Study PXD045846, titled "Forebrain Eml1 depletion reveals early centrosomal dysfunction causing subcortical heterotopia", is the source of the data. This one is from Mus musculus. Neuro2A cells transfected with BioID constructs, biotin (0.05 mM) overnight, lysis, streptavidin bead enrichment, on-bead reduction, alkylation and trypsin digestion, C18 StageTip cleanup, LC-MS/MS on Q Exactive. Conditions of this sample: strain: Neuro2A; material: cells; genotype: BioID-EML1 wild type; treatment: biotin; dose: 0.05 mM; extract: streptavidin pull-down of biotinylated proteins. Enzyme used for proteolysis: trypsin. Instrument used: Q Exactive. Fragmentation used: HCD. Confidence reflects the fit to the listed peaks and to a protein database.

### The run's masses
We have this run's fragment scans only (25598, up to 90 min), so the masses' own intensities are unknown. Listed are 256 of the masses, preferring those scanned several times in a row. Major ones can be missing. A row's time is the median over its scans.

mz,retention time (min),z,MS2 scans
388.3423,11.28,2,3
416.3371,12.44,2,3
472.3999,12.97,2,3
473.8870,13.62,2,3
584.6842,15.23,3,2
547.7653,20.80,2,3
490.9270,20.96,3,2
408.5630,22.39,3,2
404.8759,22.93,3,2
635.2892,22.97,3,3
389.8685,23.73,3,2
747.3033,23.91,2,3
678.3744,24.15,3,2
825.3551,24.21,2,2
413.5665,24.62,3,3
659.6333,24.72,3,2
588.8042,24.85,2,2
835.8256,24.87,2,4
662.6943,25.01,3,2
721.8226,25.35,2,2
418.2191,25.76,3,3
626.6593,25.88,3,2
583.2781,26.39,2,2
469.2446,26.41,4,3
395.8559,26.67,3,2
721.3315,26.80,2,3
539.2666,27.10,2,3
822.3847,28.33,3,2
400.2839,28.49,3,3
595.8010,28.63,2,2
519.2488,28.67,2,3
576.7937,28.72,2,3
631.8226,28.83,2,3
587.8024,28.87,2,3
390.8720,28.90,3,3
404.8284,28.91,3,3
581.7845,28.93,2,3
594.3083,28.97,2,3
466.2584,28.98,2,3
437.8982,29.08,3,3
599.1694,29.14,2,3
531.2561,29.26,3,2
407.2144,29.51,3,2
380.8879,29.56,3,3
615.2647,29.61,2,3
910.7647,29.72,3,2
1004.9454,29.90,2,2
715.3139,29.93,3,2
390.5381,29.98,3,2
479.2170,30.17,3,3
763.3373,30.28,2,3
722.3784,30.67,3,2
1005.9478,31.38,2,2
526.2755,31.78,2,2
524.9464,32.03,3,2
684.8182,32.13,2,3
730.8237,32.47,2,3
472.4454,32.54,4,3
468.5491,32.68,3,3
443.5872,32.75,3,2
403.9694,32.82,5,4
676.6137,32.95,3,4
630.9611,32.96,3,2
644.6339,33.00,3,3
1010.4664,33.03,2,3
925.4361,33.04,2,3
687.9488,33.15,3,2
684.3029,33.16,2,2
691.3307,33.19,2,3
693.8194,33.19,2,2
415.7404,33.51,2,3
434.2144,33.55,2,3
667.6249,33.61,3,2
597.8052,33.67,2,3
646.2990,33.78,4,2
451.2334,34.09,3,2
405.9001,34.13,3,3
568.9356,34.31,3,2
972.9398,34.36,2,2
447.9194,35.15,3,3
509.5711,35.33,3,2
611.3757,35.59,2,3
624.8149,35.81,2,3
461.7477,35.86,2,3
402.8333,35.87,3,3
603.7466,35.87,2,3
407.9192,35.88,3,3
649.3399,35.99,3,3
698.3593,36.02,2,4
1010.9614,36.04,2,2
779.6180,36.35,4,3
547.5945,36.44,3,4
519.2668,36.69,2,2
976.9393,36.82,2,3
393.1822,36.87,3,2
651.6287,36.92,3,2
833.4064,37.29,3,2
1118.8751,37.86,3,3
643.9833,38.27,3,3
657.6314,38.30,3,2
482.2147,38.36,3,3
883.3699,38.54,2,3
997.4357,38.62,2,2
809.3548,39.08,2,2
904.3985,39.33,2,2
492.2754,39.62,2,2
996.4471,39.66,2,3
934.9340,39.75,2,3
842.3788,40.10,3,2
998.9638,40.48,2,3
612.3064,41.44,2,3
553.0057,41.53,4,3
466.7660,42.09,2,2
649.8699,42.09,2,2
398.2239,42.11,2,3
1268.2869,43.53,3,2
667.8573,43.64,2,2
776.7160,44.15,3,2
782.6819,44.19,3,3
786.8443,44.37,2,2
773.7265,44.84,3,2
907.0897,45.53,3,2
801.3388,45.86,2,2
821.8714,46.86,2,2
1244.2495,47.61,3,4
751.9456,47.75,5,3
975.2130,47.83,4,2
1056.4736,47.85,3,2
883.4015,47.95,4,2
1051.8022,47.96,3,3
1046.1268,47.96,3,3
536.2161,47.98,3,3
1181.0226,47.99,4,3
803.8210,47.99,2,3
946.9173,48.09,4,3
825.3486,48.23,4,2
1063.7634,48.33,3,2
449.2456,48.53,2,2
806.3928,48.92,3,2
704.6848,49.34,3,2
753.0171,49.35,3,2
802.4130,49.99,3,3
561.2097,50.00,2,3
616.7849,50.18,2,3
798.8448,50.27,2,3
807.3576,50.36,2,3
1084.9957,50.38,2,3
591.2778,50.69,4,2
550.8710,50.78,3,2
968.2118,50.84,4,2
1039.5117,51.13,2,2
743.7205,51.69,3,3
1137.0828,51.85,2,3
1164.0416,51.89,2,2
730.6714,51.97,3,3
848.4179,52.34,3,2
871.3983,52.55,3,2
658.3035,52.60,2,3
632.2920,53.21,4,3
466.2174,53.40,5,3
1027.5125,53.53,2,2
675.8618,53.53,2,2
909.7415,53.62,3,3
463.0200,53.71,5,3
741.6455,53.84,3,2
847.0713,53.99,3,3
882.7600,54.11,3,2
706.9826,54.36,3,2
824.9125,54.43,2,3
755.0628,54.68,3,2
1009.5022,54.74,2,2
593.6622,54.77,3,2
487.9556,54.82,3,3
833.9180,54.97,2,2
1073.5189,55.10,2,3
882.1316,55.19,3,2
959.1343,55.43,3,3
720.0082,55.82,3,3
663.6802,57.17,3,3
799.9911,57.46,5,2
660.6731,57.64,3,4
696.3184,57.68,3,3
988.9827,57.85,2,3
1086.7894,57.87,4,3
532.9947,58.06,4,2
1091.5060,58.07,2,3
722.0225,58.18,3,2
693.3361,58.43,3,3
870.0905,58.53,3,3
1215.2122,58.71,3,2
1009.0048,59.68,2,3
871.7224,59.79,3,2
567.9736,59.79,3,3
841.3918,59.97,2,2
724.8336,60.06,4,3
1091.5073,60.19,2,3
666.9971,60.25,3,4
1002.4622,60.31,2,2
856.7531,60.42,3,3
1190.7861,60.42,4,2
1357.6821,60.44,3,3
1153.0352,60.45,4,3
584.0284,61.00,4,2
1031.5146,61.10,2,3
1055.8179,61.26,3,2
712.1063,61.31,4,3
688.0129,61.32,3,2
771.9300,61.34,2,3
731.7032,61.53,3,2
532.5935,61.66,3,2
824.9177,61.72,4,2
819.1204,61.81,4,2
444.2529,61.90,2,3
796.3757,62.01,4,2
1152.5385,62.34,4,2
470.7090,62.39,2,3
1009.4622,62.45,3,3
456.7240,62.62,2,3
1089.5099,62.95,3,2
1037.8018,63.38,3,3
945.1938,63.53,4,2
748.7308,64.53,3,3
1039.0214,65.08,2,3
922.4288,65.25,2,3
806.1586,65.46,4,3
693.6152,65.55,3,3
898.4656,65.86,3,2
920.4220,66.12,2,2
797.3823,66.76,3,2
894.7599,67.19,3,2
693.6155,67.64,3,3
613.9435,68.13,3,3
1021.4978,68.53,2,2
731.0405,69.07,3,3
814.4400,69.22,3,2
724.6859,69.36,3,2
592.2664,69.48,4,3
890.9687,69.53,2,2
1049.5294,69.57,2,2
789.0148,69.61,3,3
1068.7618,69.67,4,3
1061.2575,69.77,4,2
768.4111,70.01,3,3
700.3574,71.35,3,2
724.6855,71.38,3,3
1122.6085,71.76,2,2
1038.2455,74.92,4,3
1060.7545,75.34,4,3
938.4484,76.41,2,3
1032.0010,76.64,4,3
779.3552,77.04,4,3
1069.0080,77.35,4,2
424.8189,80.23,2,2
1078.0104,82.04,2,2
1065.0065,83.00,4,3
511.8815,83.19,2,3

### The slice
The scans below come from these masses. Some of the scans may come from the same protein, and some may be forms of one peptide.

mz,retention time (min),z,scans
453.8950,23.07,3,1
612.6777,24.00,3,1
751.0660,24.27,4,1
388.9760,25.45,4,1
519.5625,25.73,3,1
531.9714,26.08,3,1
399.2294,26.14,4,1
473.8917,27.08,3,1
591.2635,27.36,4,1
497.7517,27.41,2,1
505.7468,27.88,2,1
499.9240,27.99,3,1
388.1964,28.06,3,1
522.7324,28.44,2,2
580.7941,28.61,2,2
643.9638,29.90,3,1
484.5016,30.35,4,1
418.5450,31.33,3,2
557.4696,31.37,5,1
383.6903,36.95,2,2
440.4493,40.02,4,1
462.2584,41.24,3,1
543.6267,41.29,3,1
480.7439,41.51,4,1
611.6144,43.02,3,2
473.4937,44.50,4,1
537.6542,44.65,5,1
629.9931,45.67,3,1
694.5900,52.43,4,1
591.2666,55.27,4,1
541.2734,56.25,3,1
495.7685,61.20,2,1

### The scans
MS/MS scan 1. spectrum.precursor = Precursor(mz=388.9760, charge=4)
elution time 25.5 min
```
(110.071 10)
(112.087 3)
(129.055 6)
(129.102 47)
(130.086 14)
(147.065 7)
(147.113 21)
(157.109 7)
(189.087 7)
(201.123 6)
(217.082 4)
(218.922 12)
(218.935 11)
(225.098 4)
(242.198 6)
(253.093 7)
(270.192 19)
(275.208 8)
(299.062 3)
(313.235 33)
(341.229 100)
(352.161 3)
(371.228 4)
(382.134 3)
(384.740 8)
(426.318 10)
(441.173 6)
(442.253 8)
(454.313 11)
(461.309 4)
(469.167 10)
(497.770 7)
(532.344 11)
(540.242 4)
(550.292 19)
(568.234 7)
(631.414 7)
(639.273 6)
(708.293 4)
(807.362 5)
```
Annotated peaks:
110.071  imm H
112.087  imm R-17
129.102  y_1-18
130.086  y_1-17
147.113  y_1
189.087  internal SE-28
201.123  internal IS
217.082  internal SE
225.098  internal DH-28
242.198  a_2
253.093  internal DH
270.192  b_2
275.208  y_2
313.235  a_3
341.229  b_3
352.161  internal DHV
382.134  internal EDH
384.740  y_7^2+
426.318  a_4
442.253  y_8^2+
454.313  b_4
461.309  y_4
469.167  internal SEDH
497.770  y_9-18^2+
532.344  y_5
550.292  y_10^2+
631.414  y_6
Proposed sequence: RLAISEDHVASVKK, 0.99
Source protein: Echinoderm microtubule-associated protein-like 4 (Eml4, Q3UMY5)

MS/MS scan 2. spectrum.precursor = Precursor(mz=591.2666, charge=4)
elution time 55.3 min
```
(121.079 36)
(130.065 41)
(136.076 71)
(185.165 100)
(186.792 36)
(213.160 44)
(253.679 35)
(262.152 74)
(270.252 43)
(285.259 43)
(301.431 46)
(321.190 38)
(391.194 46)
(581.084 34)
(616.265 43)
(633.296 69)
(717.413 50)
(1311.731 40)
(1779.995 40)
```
Annotated peaks: -
Proposed sequence: unassigned

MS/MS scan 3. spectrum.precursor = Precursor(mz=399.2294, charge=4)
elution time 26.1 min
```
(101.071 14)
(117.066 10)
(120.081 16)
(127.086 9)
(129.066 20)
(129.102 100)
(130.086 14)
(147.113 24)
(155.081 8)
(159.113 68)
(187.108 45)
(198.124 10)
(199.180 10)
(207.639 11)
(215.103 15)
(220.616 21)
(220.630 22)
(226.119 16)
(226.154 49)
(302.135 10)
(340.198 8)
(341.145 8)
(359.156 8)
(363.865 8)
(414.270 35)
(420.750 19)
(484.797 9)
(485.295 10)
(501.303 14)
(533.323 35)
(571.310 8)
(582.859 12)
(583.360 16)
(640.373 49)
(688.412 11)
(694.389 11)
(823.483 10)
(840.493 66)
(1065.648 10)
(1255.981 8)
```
Annotated peaks:
101.071  a_2
127.086  internal PG-28
129.066  b_2
129.102  y_1-18
130.086  y_1-17
147.113  y_1
155.081  internal PG
159.113  y_3^2+
187.108  internal SV
207.639  y_4^2+
215.103  internal VD
226.154  internal PK
302.135  internal SVD
340.198  internal KPN
359.156  internal GSVD
414.270  y_4
420.750  y_8^2+
484.797  y_9^2+
485.295  y_9^2+ iso1
501.303  y_5
533.323  y_10^2+
582.859  y_11^2+
583.360  y_11^2+ iso1
640.373  y_12^2+
840.493  y_8
1065.648  y_10
Proposed sequence: AGSVDVPKPNKSPGIK, 0.99
Source protein: 28S rRNA (cytosine-C(5))-methyltransferase (Nop2, Q922K7)

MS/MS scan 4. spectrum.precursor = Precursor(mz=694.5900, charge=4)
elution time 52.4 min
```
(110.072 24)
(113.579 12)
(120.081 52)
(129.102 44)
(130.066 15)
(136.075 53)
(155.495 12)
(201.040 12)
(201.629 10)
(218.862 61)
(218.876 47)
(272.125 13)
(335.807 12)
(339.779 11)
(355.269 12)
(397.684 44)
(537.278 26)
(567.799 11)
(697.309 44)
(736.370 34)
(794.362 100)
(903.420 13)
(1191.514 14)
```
Annotated peaks:
110.072  imm H
120.081  imm F
136.075  imm Y
355.269  b_3
397.684  y_6^2+
537.278  y_4
697.309  y_5
736.370  b_13^2+
794.362  y_6
903.420  b_8
1191.514  y_9
Proposed sequence: KLLC[Carbamidomethyl]TGDDFGKVHLFSYPC[Carbamidomethyl]SQFR, 0.90
Source protein: Echinoderm microtubule-associated protein-like 1 (Eml1, Q05BC3)

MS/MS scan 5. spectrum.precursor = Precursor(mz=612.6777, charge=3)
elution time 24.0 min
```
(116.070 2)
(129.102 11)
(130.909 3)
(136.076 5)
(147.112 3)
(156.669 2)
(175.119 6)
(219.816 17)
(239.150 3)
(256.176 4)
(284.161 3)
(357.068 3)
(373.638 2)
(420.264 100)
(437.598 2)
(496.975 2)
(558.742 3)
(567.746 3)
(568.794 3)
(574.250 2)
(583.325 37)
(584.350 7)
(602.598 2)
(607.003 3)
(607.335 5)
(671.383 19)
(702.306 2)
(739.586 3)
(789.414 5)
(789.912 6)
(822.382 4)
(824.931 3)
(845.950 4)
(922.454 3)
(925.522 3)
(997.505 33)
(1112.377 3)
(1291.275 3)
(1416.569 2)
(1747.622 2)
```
Annotated peaks:
175.119  y_1
256.176  internal VR
420.264  y_7^2+
583.325  y_10^2+
584.350  y_5
607.003  prec-17^3+
607.335  prec-17^3+ iso1
671.383  b_6
789.414  y_14-17^2+
789.912  y_14-17^2+ iso1
845.950  y_15-17^2+
997.505  b_9
Proposed sequence: KLTGRDPNDVRPIQAR, 0.90
Source protein: Pinin (Pnn, O35691)

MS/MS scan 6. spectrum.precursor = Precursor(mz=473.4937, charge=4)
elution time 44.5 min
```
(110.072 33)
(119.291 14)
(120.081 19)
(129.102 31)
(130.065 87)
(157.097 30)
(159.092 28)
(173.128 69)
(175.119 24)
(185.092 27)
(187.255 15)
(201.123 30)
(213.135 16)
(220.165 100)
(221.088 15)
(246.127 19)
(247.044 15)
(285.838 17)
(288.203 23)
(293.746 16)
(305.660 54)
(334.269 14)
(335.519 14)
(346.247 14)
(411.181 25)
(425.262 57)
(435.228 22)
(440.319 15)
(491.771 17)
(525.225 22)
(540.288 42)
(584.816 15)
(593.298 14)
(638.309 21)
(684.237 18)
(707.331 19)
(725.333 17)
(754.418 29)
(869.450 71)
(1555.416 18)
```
Annotated peaks:
110.072  imm H
175.119  y_1
213.135  y_3^2+
246.127  a_2
288.203  y_2
411.181  b_3
425.262  y_3
435.228  y_7^2+
491.771  y_8^2+
525.225  b_5
540.288  y_4
638.309  b_6
707.331  b_7-18
725.333  b_7
754.418  y_6
869.450  y_7
Proposed sequence: C[Carbamidomethyl]LHGGLSPSIDTLDHIR, 0.99
Source protein: Serine/threonine-protein phosphatase 2A catalytic subunit alpha isoform (Ppp2ca, P63330) (or a close relative)

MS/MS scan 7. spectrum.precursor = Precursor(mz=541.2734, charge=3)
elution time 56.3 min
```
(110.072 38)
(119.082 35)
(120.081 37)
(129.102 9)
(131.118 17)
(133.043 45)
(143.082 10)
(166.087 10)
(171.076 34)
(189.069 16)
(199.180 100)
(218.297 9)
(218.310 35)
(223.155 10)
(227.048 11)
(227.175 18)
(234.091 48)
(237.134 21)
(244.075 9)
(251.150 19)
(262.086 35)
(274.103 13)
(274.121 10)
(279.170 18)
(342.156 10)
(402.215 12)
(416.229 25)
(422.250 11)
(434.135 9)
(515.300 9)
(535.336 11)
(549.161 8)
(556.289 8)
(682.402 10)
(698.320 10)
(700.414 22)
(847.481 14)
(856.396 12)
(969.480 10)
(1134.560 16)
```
Annotated peaks:
110.072  imm H
120.081  imm F
133.043  imm C(cam)
166.087  y_1
199.180  a_2
227.175  b_2
274.103  internal TGD
279.170  y_2
416.229  y_3
422.250  internal GKVH
434.135  internal C[Carbamidomethyl]TGD
515.300  y_4
698.320  y_12^2+
700.414  y_6
847.481  y_7
1134.560  y_10
Proposed sequence: LLC[Carbamidomethyl]TGDDFGKVHLF, 0.99
Source protein: Echinoderm microtubule-associated protein-like 1 (Eml1, Q05BC3)

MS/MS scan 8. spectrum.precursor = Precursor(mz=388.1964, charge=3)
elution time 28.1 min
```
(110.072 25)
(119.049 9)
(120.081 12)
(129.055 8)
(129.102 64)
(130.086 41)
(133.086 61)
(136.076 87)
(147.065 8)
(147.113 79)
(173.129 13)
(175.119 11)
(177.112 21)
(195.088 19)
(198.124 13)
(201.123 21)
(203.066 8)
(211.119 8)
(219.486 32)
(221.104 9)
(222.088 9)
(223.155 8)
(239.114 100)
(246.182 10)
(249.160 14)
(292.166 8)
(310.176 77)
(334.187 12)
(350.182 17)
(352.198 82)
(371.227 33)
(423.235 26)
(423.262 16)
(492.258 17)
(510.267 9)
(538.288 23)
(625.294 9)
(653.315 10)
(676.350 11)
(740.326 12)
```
Annotated peaks:
110.072  imm H
129.102  y_1-18
130.086  y_1-17
136.076  imm Y
147.113  y_1
203.066  internal SD
211.119  a_2
221.104  b_2-18
239.114  b_2
292.166  y_2-18
310.176  y_2
334.187  b_3-18
352.198  b_3
423.235  b_4
423.262  y_3
492.258  b_5-18
510.267  b_5
538.288  y_4
625.294  b_6
653.315  y_5
740.326  b_7
Proposed sequence: THLASDDLYK, 0.99
Source protein: Ribosome production factor 2 homolog (Rpf2, Q9JJ80)

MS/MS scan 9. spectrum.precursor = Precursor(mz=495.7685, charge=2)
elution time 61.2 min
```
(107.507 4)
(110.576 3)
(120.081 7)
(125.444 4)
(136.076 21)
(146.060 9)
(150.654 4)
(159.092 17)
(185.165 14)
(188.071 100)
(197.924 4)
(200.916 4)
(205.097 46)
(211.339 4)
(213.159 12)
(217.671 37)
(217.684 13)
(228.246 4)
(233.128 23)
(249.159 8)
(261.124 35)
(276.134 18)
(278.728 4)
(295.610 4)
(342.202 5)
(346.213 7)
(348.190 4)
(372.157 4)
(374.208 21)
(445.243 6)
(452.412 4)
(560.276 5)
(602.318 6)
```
Annotated peaks:
136.076  imm Y
159.092  imm W
185.165  a_2
205.097  y_1
213.159  b_2
276.134  y_2
342.202  b_3
348.190  internal YIA
374.208  internal PYI
445.243  internal PYIA
602.318  b_5
Proposed sequence: IVEPYIAW, 0.99
Source protein: Large ribosomal subunit protein uL30 (Rpl7, P14148)

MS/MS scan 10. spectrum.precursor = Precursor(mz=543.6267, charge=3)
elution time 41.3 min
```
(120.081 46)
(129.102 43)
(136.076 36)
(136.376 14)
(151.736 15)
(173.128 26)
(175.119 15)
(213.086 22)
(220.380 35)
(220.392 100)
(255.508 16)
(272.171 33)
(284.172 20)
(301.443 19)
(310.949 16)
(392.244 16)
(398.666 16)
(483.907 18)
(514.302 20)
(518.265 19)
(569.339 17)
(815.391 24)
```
Annotated peaks:
120.081  imm F
175.119  y_1
272.171  y_2
514.302  y_4
815.391  y_7
Proposed sequence: KFKLEAPDADELPR, 0.90
Source protein: Aconitate hydratase, mitochondrial (Aco2, Q99KI0)

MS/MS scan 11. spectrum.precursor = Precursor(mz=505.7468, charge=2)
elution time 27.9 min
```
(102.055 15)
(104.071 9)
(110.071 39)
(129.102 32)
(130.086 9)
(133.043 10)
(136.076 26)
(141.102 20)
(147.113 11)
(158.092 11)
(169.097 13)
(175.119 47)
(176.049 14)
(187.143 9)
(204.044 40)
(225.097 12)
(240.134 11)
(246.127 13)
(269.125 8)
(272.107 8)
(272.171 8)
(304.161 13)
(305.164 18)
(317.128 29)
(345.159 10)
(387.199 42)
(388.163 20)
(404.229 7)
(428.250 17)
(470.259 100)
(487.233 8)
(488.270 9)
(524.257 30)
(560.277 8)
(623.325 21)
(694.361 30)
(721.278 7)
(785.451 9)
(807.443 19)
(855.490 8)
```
Annotated peaks: -
Proposed sequence: unassigned

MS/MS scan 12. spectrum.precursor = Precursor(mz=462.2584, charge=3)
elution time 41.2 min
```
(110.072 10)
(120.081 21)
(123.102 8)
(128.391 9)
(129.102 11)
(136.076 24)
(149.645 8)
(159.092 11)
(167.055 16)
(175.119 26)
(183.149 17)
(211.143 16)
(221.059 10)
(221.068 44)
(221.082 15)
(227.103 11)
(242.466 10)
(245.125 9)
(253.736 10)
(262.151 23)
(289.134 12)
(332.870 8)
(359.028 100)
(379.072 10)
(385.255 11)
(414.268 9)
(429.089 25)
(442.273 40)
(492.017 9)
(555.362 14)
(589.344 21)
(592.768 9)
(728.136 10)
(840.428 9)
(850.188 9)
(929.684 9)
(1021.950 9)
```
Annotated peaks:
120.081  imm F
175.119  y_1
385.255  y_3
414.268  a_4
442.273  b_4
589.344  y_5
Proposed sequence: KAEIPEQFGPIR, 0.80
Source protein: Echinoderm microtubule-associated protein-like 1 (Eml1, Q05BC3), if the peptide is right

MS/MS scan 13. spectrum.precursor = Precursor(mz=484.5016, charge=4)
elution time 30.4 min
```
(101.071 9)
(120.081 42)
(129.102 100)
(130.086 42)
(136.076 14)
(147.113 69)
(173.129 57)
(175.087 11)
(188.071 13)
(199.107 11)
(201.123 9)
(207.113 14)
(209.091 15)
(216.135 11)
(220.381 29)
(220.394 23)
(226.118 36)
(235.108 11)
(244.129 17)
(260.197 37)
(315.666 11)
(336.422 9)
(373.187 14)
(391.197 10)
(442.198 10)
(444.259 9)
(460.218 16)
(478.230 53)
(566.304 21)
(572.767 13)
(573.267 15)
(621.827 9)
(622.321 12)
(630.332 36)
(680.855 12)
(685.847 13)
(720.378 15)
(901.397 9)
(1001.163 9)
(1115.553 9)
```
Annotated peaks:
101.071  imm Q
120.081  imm F
129.102  y_1-18
130.086  y_1-17
147.113  y_1
173.129  internal TV-28
199.107  internal PT
201.123  internal TV
207.113  internal FS-28
216.135  a_2
226.118  b_2-18
235.108  internal FS
244.129  b_2
260.197  y_2
373.187  b_3-18
391.197  b_3
478.230  b_4
566.304  y_10^2+
630.332  y_11^2+
680.855  y_12^2+
720.378  y_13-18^2+
901.397  b_8-18
Proposed sequence: DKFSPTQDRPESSTVLK, 0.99
Source protein: Serine/arginine repetitive matrix protein 2 (Srrm2, Q8BTI8)

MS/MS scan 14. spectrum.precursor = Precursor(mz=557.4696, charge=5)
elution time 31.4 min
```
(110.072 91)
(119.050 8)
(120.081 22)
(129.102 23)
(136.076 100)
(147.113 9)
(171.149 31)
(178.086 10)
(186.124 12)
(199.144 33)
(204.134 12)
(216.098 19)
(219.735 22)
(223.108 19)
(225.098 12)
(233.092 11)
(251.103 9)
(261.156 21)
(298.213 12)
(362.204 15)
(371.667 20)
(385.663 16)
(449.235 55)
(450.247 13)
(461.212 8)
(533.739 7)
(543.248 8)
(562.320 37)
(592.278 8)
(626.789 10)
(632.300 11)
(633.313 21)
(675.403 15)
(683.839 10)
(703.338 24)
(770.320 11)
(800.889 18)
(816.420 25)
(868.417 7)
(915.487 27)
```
Annotated peaks:
110.072  imm H
120.081  imm F
129.102  y_1-18
136.076  imm Y
147.113  y_1
186.124  y_2-18
204.134  y_2
216.098  internal TN
223.108  a_2
225.098  internal HS
233.092  b_2-18
251.103  b_2
261.156  y_3
362.204  y_4
385.663  b_7^2+
449.235  y_5
450.247  y_9^2+
533.739  b_10-18^2+
562.320  y_6
592.278  b_11^2+
626.789  b_12-18^2+
633.313  y_12^2+
675.403  y_7
683.839  y_13^2+
770.320  b_7
800.889  y_15^2+
Proposed sequence: YSAHSSHVTNVSFTHNDSHLISTGGK, 0.99
Source protein: Echinoderm microtubule-associated protein-like 4 (Eml4, Q3UMY5)

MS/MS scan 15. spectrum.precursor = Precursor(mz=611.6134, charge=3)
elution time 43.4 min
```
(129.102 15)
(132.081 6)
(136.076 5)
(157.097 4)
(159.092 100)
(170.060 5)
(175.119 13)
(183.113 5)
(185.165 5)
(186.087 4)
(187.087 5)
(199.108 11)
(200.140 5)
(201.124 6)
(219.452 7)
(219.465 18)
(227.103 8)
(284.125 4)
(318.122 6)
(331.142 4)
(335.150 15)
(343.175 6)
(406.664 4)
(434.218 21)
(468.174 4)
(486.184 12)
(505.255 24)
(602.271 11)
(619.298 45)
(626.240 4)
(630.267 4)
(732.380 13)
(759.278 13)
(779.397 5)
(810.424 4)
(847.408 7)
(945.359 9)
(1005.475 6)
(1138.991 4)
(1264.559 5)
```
Annotated peaks:
129.102  a_2
157.097  b_2
159.092  imm W
175.119  y_1
186.087  internal NA
199.108  internal PE-28
227.103  internal PE
284.125  internal PEG
318.122  y_2-17
331.142  internal AVC[Carbamidomethyl]
335.150  y_2
343.175  b_3
434.218  y_3
486.184  internal PEGSD
505.255  y_4
602.271  y_5-17
619.298  y_5
732.380  y_6
847.408  y_7
1005.475  y_9
1264.559  y_12
Proposed sequence: GVWPEGSDGTDINAVC[Carbamidomethyl]R, 0.99
Source protein: Echinoderm microtubule-associated protein-like 1 (Eml1, Q05BC3)

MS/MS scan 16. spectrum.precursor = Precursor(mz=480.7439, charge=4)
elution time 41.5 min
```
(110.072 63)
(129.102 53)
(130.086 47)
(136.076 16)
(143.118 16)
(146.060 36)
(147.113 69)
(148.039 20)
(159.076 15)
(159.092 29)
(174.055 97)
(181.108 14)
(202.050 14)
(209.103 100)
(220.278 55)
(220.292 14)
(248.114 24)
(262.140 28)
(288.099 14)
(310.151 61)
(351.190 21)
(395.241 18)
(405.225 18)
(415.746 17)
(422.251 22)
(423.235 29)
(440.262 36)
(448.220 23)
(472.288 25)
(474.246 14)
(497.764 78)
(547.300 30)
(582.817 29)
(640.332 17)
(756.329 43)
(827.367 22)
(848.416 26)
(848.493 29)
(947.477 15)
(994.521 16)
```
Annotated peaks:
110.072  imm H
129.102  y_1-18
130.086  y_1-17
147.113  y_1
159.092  imm W
181.108  a_2
209.103  b_2
262.140  y_2
310.151  b_3
351.190  internal GHR
395.241  a_4
405.225  b_4-18
423.235  b_4
448.220  y_3
497.764  y_8^2+
547.300  y_9^2+
582.817  y_10^2+
640.332  y_11^2+
756.329  b_6
827.367  b_7
994.521  y_8
Proposed sequence: HATLW[Dioxidation]DAVGHRPVWDK, 0.90
Source protein: Echinoderm microtubule-associated protein-like 1 (Eml1, Q05BC3)

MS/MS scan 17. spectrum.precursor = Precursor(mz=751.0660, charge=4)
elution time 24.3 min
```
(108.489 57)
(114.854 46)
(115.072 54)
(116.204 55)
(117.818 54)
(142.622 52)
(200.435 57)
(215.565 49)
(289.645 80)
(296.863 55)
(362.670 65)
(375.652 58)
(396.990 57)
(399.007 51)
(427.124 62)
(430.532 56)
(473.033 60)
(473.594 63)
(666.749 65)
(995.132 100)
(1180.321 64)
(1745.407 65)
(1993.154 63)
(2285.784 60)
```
Annotated peaks: -
Proposed sequence: no confident match

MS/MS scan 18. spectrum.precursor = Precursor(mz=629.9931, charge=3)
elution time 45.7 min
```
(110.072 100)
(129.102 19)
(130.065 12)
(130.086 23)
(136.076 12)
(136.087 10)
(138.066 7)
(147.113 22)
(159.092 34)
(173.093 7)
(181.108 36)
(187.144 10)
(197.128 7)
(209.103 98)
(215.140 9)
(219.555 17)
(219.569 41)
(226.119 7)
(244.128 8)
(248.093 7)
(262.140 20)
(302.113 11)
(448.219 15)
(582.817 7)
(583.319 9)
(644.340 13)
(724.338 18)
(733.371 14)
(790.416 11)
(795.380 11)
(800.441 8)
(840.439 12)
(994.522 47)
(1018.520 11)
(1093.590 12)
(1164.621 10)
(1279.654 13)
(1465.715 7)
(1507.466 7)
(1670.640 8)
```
Relative to scan 16, the neutral mass is about 31.99 Da lighter. The peaks in common include scan 16's b_2, y_1, y_2, y_3, y_8 and y_10^2+. Shifted by that mass: that scan's b_6 to 724.338, b_7 to 795.380.
Annotated peaks:
110.072  imm H
129.102  y_1-18
130.086  y_1-17
147.113  y_1
159.092  imm W
173.093  internal AT
181.108  a_2
187.144  internal TL-28
197.128  internal PV
209.103  b_2
215.140  internal TL
244.128  y_2-18
262.140  y_2
302.113  internal WD
448.219  y_3
582.817  y_10^2+
583.319  y_10^2+ iso1
644.340  y_5
724.338  b_6
733.371  y_12^2+
795.380  b_7
800.441  y_6
840.439  y_14^2+
994.522  y_8
1093.590  y_9
1164.621  y_10
1279.654  y_11
Proposed sequence: HATLWDAVGHRPVWDK, 0.99
Source protein: Echinoderm microtubule-associated protein-like 1 (Eml1, Q05BC3)

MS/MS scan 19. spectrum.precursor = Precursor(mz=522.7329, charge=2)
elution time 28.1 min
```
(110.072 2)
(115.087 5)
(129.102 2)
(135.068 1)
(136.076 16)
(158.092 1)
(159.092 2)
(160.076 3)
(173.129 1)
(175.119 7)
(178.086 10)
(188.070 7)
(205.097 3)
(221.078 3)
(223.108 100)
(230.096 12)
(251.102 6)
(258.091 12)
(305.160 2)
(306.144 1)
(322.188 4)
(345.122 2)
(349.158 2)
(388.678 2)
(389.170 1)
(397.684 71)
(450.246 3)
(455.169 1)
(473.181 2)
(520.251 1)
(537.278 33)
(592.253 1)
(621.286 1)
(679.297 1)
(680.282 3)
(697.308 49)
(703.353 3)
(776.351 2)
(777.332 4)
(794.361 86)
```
Compared with scan 4, this peptide measures about 1730.88 Da lighter. Recurring here: scan 4's y_4, y_5, y_6 and y_6^2+.
Annotated peaks:
136.076  imm Y
158.092  y_1-17
175.119  y_1
223.108  a_2
230.096  internal PC[Carbamidomethyl]-28
251.102  b_2
258.091  internal PC[Carbamidomethyl]
305.160  y_2-17
322.188  y_2
345.122  internal PC[Carbamidomethyl]S
349.158  y_5^2+
388.678  y_6-18^2+
389.170  y_6-17^2+
397.684  y_6^2+
450.246  y_3
473.181  internal PC[Carbamidomethyl]SQ
520.251  y_4-17
537.278  y_4
679.297  y_5-18
680.282  y_5-17
697.308  y_5
776.351  y_6-18
777.332  y_6-17
794.361  y_6
Proposed sequence: SYPC[Carbamidomethyl]SQFR, 0.99
Source protein: Echinoderm microtubule-associated protein-like 1 (Eml1, Q05BC3)

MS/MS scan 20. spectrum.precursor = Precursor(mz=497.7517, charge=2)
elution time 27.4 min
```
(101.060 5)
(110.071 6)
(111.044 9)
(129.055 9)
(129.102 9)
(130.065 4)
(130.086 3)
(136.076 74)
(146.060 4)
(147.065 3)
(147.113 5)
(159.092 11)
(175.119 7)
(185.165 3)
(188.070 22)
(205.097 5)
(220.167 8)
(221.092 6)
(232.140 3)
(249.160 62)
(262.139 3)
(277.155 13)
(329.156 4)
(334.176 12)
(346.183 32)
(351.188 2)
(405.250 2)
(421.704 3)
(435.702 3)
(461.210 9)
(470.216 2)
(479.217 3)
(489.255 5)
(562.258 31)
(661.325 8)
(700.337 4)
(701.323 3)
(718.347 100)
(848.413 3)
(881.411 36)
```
Annotated peaks:
136.076  imm Y
175.119  y_1
221.092  internal YG
232.140  y_2
249.160  a_2
277.155  b_2
329.156  y_3-17
334.176  b_3
346.183  y_3
461.210  y_4
562.258  y_5
661.325  y_6
700.337  y_7-18
701.323  y_7-17
718.347  y_7
881.411  y_8
Proposed sequence: IYGVTDNGR, 0.99
Source protein: Echinoderm microtubule-associated protein-like 1 (Eml1, Q05BC3)

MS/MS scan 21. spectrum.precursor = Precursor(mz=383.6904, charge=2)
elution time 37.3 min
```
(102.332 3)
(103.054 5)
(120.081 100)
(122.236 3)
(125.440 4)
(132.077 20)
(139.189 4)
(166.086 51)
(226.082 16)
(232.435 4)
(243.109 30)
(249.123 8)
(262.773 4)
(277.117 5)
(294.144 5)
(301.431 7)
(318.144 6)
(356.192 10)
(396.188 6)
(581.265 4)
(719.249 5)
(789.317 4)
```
Annotated peaks: -
Proposed sequence: none found

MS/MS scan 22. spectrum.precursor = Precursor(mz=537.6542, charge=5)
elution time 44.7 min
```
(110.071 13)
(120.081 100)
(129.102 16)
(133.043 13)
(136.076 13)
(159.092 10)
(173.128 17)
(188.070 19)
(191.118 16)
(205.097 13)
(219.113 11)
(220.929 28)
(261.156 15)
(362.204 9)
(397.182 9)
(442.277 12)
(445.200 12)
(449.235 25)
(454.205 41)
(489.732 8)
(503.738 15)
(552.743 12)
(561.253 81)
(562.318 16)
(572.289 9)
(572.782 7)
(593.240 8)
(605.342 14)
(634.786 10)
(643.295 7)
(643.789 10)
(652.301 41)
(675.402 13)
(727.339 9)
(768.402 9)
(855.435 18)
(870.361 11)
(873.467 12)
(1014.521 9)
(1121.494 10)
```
Annotated peaks:
110.071  imm H
120.081  imm F
129.102  y_1-18
133.043  imm C(cam)
261.156  y_3
362.204  y_4
397.182  b_8^2+
445.200  b_9-18^2+
449.235  y_5
454.205  b_9^2+
503.738  b_10^2+
552.743  b_11-17^2+
561.253  b_11^2+
562.318  y_6
572.289  y_11^2+
593.240  b_6
634.786  b_12^2+
643.295  y_12-18^2+
643.789  y_12-17^2+
652.301  y_12^2+
675.402  y_7
1014.521  y_10
1121.494  b_11
Proposed sequence: SGHSSHVTNVDFLC[Carbamidomethyl]EDSHLISTGGK, 0.99
Source protein: Echinoderm microtubule-associated protein-like 1 (Eml1, Q05BC3)

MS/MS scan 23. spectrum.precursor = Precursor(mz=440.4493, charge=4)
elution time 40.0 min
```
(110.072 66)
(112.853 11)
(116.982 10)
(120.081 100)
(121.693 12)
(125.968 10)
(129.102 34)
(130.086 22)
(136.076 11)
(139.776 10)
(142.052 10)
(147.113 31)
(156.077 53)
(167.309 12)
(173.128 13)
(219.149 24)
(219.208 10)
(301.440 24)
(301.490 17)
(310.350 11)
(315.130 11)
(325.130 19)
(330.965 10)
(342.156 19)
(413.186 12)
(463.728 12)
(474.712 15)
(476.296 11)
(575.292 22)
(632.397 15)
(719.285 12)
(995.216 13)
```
Annotated peaks: -
Proposed sequence: unidentified

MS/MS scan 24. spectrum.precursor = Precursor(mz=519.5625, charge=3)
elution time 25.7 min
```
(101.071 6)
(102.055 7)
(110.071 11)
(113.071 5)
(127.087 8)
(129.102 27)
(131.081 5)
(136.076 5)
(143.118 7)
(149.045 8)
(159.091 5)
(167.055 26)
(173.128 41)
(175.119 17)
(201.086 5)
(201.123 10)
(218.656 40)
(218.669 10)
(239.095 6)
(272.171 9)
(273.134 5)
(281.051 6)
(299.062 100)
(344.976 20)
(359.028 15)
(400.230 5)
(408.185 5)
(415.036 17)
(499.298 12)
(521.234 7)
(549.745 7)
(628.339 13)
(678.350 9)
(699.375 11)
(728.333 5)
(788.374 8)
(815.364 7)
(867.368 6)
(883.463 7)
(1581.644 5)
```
Annotated peaks:
102.055  imm E
110.071  imm H
131.081  a_2
159.091  imm W
175.119  y_1
408.185  y_7^2+
521.234  y_9^2+
549.745  y_10^2+
728.333  y_6
815.364  y_7
Proposed sequence: GTNWGPESGEHTER, 0.90
Source protein: Predicted gene 4779 (Gm4779, A0A1B0GR91)
Probably mixed in: GTDSKVEAAAEVQPR, charge 3, m/z 519.93; its peaks: y_2 272.171, y_3 400.230, y_4 499.298, y_5 628.339, y_6 699.375, b_8 788.374

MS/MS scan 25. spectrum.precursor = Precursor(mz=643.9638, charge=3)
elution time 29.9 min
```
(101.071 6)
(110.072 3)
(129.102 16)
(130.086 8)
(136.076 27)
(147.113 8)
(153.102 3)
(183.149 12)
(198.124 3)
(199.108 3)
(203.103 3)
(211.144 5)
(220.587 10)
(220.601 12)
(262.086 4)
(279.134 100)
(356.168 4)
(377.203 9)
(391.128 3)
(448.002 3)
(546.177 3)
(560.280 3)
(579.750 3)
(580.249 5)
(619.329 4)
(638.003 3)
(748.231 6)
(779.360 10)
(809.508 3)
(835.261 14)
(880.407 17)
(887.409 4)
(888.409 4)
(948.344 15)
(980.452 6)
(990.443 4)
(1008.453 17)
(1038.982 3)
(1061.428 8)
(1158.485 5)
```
Annotated peaks:
129.102  y_1-18
130.086  y_1-17
136.076  imm Y
147.113  y_1
203.103  b_2
377.203  y_3
391.128  internal TC[Carbamidomethyl]E
619.329  y_5
779.360  y_6
880.407  y_7
887.409  b_9
888.409  b_9 iso1
Proposed sequence: TTKTPEDGGYTC[Carbamidomethyl]EITEK, 0.90
Source protein: a variant or close relative of Microtubule-associated protein 1B (Map1b, P14873)

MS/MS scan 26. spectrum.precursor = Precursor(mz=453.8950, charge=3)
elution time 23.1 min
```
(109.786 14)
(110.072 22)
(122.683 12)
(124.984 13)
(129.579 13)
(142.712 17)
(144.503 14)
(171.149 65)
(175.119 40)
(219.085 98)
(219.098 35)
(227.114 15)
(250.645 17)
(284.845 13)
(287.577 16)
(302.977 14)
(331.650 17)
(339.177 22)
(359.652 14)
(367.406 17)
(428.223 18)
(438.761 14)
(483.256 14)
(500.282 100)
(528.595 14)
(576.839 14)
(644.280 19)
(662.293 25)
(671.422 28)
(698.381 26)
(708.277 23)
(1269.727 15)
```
Annotated peaks:
175.119  y_1
227.114  b_2-17
250.645  y_4^2+
331.650  b_6^2+
428.223  b_4
483.256  y_4-17
500.282  y_4
644.280  b_6-18
662.293  b_6
698.381  y_6
Proposed sequence: SRPSM[Oxidation]SPTPLDR, 0.80
Source protein: Serine/arginine repetitive matrix protein 2 (Srrm2, Q8BTI8), if the peptide is right

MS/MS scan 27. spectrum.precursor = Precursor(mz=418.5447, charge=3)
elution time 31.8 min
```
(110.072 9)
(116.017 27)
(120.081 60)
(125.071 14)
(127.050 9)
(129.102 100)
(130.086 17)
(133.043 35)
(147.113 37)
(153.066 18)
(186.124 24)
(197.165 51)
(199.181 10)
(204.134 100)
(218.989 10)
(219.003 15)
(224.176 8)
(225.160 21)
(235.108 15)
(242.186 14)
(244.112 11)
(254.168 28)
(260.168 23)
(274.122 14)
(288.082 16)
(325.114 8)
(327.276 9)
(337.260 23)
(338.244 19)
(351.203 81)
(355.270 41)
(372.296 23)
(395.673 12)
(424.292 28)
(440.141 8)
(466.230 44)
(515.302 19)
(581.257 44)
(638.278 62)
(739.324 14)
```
Annotated peaks:
120.081  imm F
129.102  y_1-18
130.086  y_1-17
133.043  imm C(cam)
147.113  y_1
186.124  y_2-18
204.134  y_2
224.176  b_2-18
225.160  b_2-17
242.186  b_2
274.122  internal LC[Carbamidomethyl]
288.082  internal GDD
327.276  a_3
337.260  b_3-18
338.244  b_3-17
351.203  y_3
355.270  b_3
466.230  y_4
515.302  b_4
581.257  y_5
638.278  y_6
739.324  y_7
Proposed sequence: KLLC[Carbamidomethyl]TGDDFGK, 0.99
Source protein: Echinoderm microtubule-associated protein-like 1 (Eml1, Q05BC3)

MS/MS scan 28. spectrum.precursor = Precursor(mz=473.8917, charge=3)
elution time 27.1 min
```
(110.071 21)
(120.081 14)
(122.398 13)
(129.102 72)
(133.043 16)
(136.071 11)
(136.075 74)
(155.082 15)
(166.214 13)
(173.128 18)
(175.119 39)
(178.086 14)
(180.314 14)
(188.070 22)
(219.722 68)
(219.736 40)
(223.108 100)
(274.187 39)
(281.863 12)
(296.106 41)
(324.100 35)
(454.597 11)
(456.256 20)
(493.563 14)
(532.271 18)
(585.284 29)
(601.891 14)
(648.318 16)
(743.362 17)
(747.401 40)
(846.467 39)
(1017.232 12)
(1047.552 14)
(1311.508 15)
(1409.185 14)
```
Annotated peaks:
133.043  imm C(cam)
136.075  imm Y
175.119  y_1
223.108  a_2
274.187  y_2
532.271  y_4
585.284  y_9^2+
747.401  y_6
846.467  y_7
Proposed sequence: SYC[Carbamidomethyl]YVSKEEVR, 0.95
Source protein: Isopentenyl-diphosphate Delta-isomerase 1 (Idi1, P58044)

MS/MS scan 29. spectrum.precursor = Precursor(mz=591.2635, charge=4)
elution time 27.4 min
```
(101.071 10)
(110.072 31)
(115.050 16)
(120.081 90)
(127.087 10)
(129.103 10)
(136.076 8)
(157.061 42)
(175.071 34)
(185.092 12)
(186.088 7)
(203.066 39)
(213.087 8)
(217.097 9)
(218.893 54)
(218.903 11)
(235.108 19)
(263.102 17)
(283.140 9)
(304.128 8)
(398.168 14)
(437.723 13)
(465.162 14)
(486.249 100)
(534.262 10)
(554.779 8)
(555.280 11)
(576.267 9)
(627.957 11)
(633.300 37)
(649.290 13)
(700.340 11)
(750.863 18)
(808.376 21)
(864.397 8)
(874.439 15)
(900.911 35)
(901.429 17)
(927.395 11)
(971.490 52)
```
Annotated peaks:
101.071  imm Q
110.072  imm H
120.081  imm F
136.076  imm Y
175.071  a_2
185.092  internal DP-28
186.088  internal GQ
203.066  b_2
213.087  internal DP
235.108  internal DF-28
263.102  internal DF
283.140  internal PGQ
398.168  internal DPGQ
437.723  y_8^2+
465.162  b_4
486.249  y_9^2+
534.262  y_5
554.779  y_10^2+
633.300  y_17^3+
649.290  y_6
700.340  y_12^2+
750.863  y_13^2+
808.376  y_14^2+
874.439  y_8
900.911  y_16^2+
971.490  y_9
Proposed sequence: SDFDPGQDTYQHPPKDSSGQR, 0.99
Source protein: Aconitate hydratase, mitochondrial (Aco2, Q99KI0)

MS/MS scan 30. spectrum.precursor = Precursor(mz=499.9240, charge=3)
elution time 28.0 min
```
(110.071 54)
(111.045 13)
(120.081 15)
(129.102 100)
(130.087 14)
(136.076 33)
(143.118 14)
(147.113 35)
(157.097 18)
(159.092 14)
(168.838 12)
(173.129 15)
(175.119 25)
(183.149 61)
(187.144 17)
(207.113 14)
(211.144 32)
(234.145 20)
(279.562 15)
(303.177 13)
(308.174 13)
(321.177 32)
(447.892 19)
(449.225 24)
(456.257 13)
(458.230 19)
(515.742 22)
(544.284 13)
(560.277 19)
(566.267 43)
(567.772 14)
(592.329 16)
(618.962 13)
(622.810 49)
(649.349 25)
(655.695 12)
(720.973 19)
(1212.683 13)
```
Annotated peaks:
110.071  imm H
129.102  a_2
130.087  y_1-17
147.113  y_1
157.097  b_2
183.149  internal PL-28
211.144  internal PL
234.145  y_2
321.177  y_3
447.892  y_13^3+
449.225  y_9-18^2+
458.230  y_9^2+
515.742  y_10^2+
566.267  y_11^2+
592.329  y_6
622.810  y_12^2+
649.349  y_7
Proposed sequence: GVPLTDEHGSAISSK, 0.99
Source protein: Abnormal spindle-like microcephaly-associated protein homolog (Aspm, Q8CJ27)

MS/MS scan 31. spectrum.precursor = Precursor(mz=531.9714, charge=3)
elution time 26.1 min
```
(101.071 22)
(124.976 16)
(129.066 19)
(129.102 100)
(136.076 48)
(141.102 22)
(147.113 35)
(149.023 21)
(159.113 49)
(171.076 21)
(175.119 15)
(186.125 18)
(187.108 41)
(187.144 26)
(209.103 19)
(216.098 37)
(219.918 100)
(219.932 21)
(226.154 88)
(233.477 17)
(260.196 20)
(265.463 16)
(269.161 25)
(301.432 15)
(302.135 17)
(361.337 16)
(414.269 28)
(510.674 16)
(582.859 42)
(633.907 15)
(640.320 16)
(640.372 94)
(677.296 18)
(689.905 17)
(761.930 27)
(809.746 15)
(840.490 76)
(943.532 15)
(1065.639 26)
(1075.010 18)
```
The same neutral mass as scan 3, at another charge and at about the same time. Shared peaks include that scan's b_2, y_1, y_3^2+, y_4, y_8, y_10, y_11^2+ and y_12^2+.
Annotated peaks:
101.071  a_2
129.066  b_2
129.102  y_1-18
147.113  y_1
159.113  y_3^2+
216.098  b_3
260.196  y_2
302.135  internal SVD
414.269  y_4
582.859  y_11^2+
640.372  y_12^2+
689.905  y_13^2+
761.930  y_15^2+
840.490  y_8
1065.639  y_10
Proposed sequence: AGSVDVPKPNKSPGIK, 0.99
Source protein: 28S rRNA (cytosine-C(5))-methyltransferase (Nop2, Q922K7)

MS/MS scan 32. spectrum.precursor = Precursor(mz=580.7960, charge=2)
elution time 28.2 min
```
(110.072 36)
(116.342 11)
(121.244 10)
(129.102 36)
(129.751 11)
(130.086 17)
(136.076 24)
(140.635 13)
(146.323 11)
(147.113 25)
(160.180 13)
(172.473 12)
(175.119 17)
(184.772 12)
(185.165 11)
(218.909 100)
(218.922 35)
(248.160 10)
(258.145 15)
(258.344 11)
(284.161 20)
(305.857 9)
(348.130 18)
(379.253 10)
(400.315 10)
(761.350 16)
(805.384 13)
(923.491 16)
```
Annotated peaks: -
Proposed sequence: unassigned

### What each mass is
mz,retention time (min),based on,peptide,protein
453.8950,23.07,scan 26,SRPSM[Oxidation]SPTPLDR (uncertain),"Srrm2, if the peptide is right"
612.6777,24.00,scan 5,KLTGRDPNDVRPIQAR,Pnn
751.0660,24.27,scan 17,no label,-
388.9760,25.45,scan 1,RLAISEDHVASVKK,Eml4
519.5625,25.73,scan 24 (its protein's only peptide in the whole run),GTNWGPESGEHTER,Predicted gene 4779 (A0A1B0GR91) (rests on one peptide)
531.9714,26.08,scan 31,AGSVDVPKPNKSPGIK,Nop2
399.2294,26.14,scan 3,AGSVDVPKPNKSPGIK,Nop2
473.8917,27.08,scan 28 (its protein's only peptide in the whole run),SYC[Carbamidomethyl]YVSKEEVR,Idi1 (rests on one peptide)
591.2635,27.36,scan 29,SDFDPGQDTYQHPPKDSSGQR,Aco2
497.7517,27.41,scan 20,IYGVTDNGR,Eml1
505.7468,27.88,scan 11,no label,-
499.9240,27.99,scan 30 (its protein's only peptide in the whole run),GVPLTDEHGSAISSK,Aspm (rests on one peptide)
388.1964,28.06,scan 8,THLASDDLYK,Rpf2
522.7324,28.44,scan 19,SYPC[Carbamidomethyl]SQFR,Eml1
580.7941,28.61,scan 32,no label,-
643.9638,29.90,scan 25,TTKTPEDGGYTC[Carbamidomethyl]EITEK,a variant or close relative of Map1b
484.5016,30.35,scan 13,DKFSPTQDRPESSTVLK,Srrm2
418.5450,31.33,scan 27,KLLC[Carbamidomethyl]TGDDFGK,Eml1
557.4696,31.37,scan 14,YSAHSSHVTNVSFTHNDSHLISTGGK,Eml4
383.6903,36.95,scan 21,no label,-
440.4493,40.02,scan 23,no label,-
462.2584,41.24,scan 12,KAEIPEQFGPIR (uncertain),"Eml1, if the peptide is right"
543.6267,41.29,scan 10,KFKLEAPDADELPR,Aco2
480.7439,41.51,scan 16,HATLW[Dioxidation]DAVGHRPVWDK,Eml1
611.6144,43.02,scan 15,GVWPEGSDGTDINAVC[Carbamidomethyl]R,Eml1
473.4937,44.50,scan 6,C[Carbamidomethyl]LHGGLSPSIDTLDHIR,Ppp2ca (or a close relative)
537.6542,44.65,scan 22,SGHSSHVTNVDFLC[Carbamidomethyl]EDSHLISTGGK,Eml1
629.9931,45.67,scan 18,HATLWDAVGHRPVWDK,Eml1
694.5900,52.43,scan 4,KLLC[Carbamidomethyl]TGDDFGKVHLFSYPC[Carbamidomethyl]SQFR,Eml1
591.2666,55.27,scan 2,no label,-
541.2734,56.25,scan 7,LLC[Carbamidomethyl]TGDDFGKVHLF,Eml1
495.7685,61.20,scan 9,IVEPYIAW,Rpl7

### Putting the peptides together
- Scans 1 and 14: 2 peptides of Echinoderm microtubule-associated protein-like 4 (Eml4, Q3UMY5). These scans cover residues 51-64 and 841-866 of its 988 residues.
- Scans 4, 7, 15, 16, 18, 19, 20, 22 and 27: 8 peptides of Echinoderm microtubule-associated protein-like 1 (Eml1, Q05BC3). These scans cover residues 565-580, 651-659, 730-746, 751-773 and 780-804 of its 814 residues. Scan 12 may belong here too.
- Scans 10 and 29: 2 peptides of Aconitate hydratase, mitochondrial (Aco2, Q99KI0). These scans cover residues 521-555 of its 780 residues.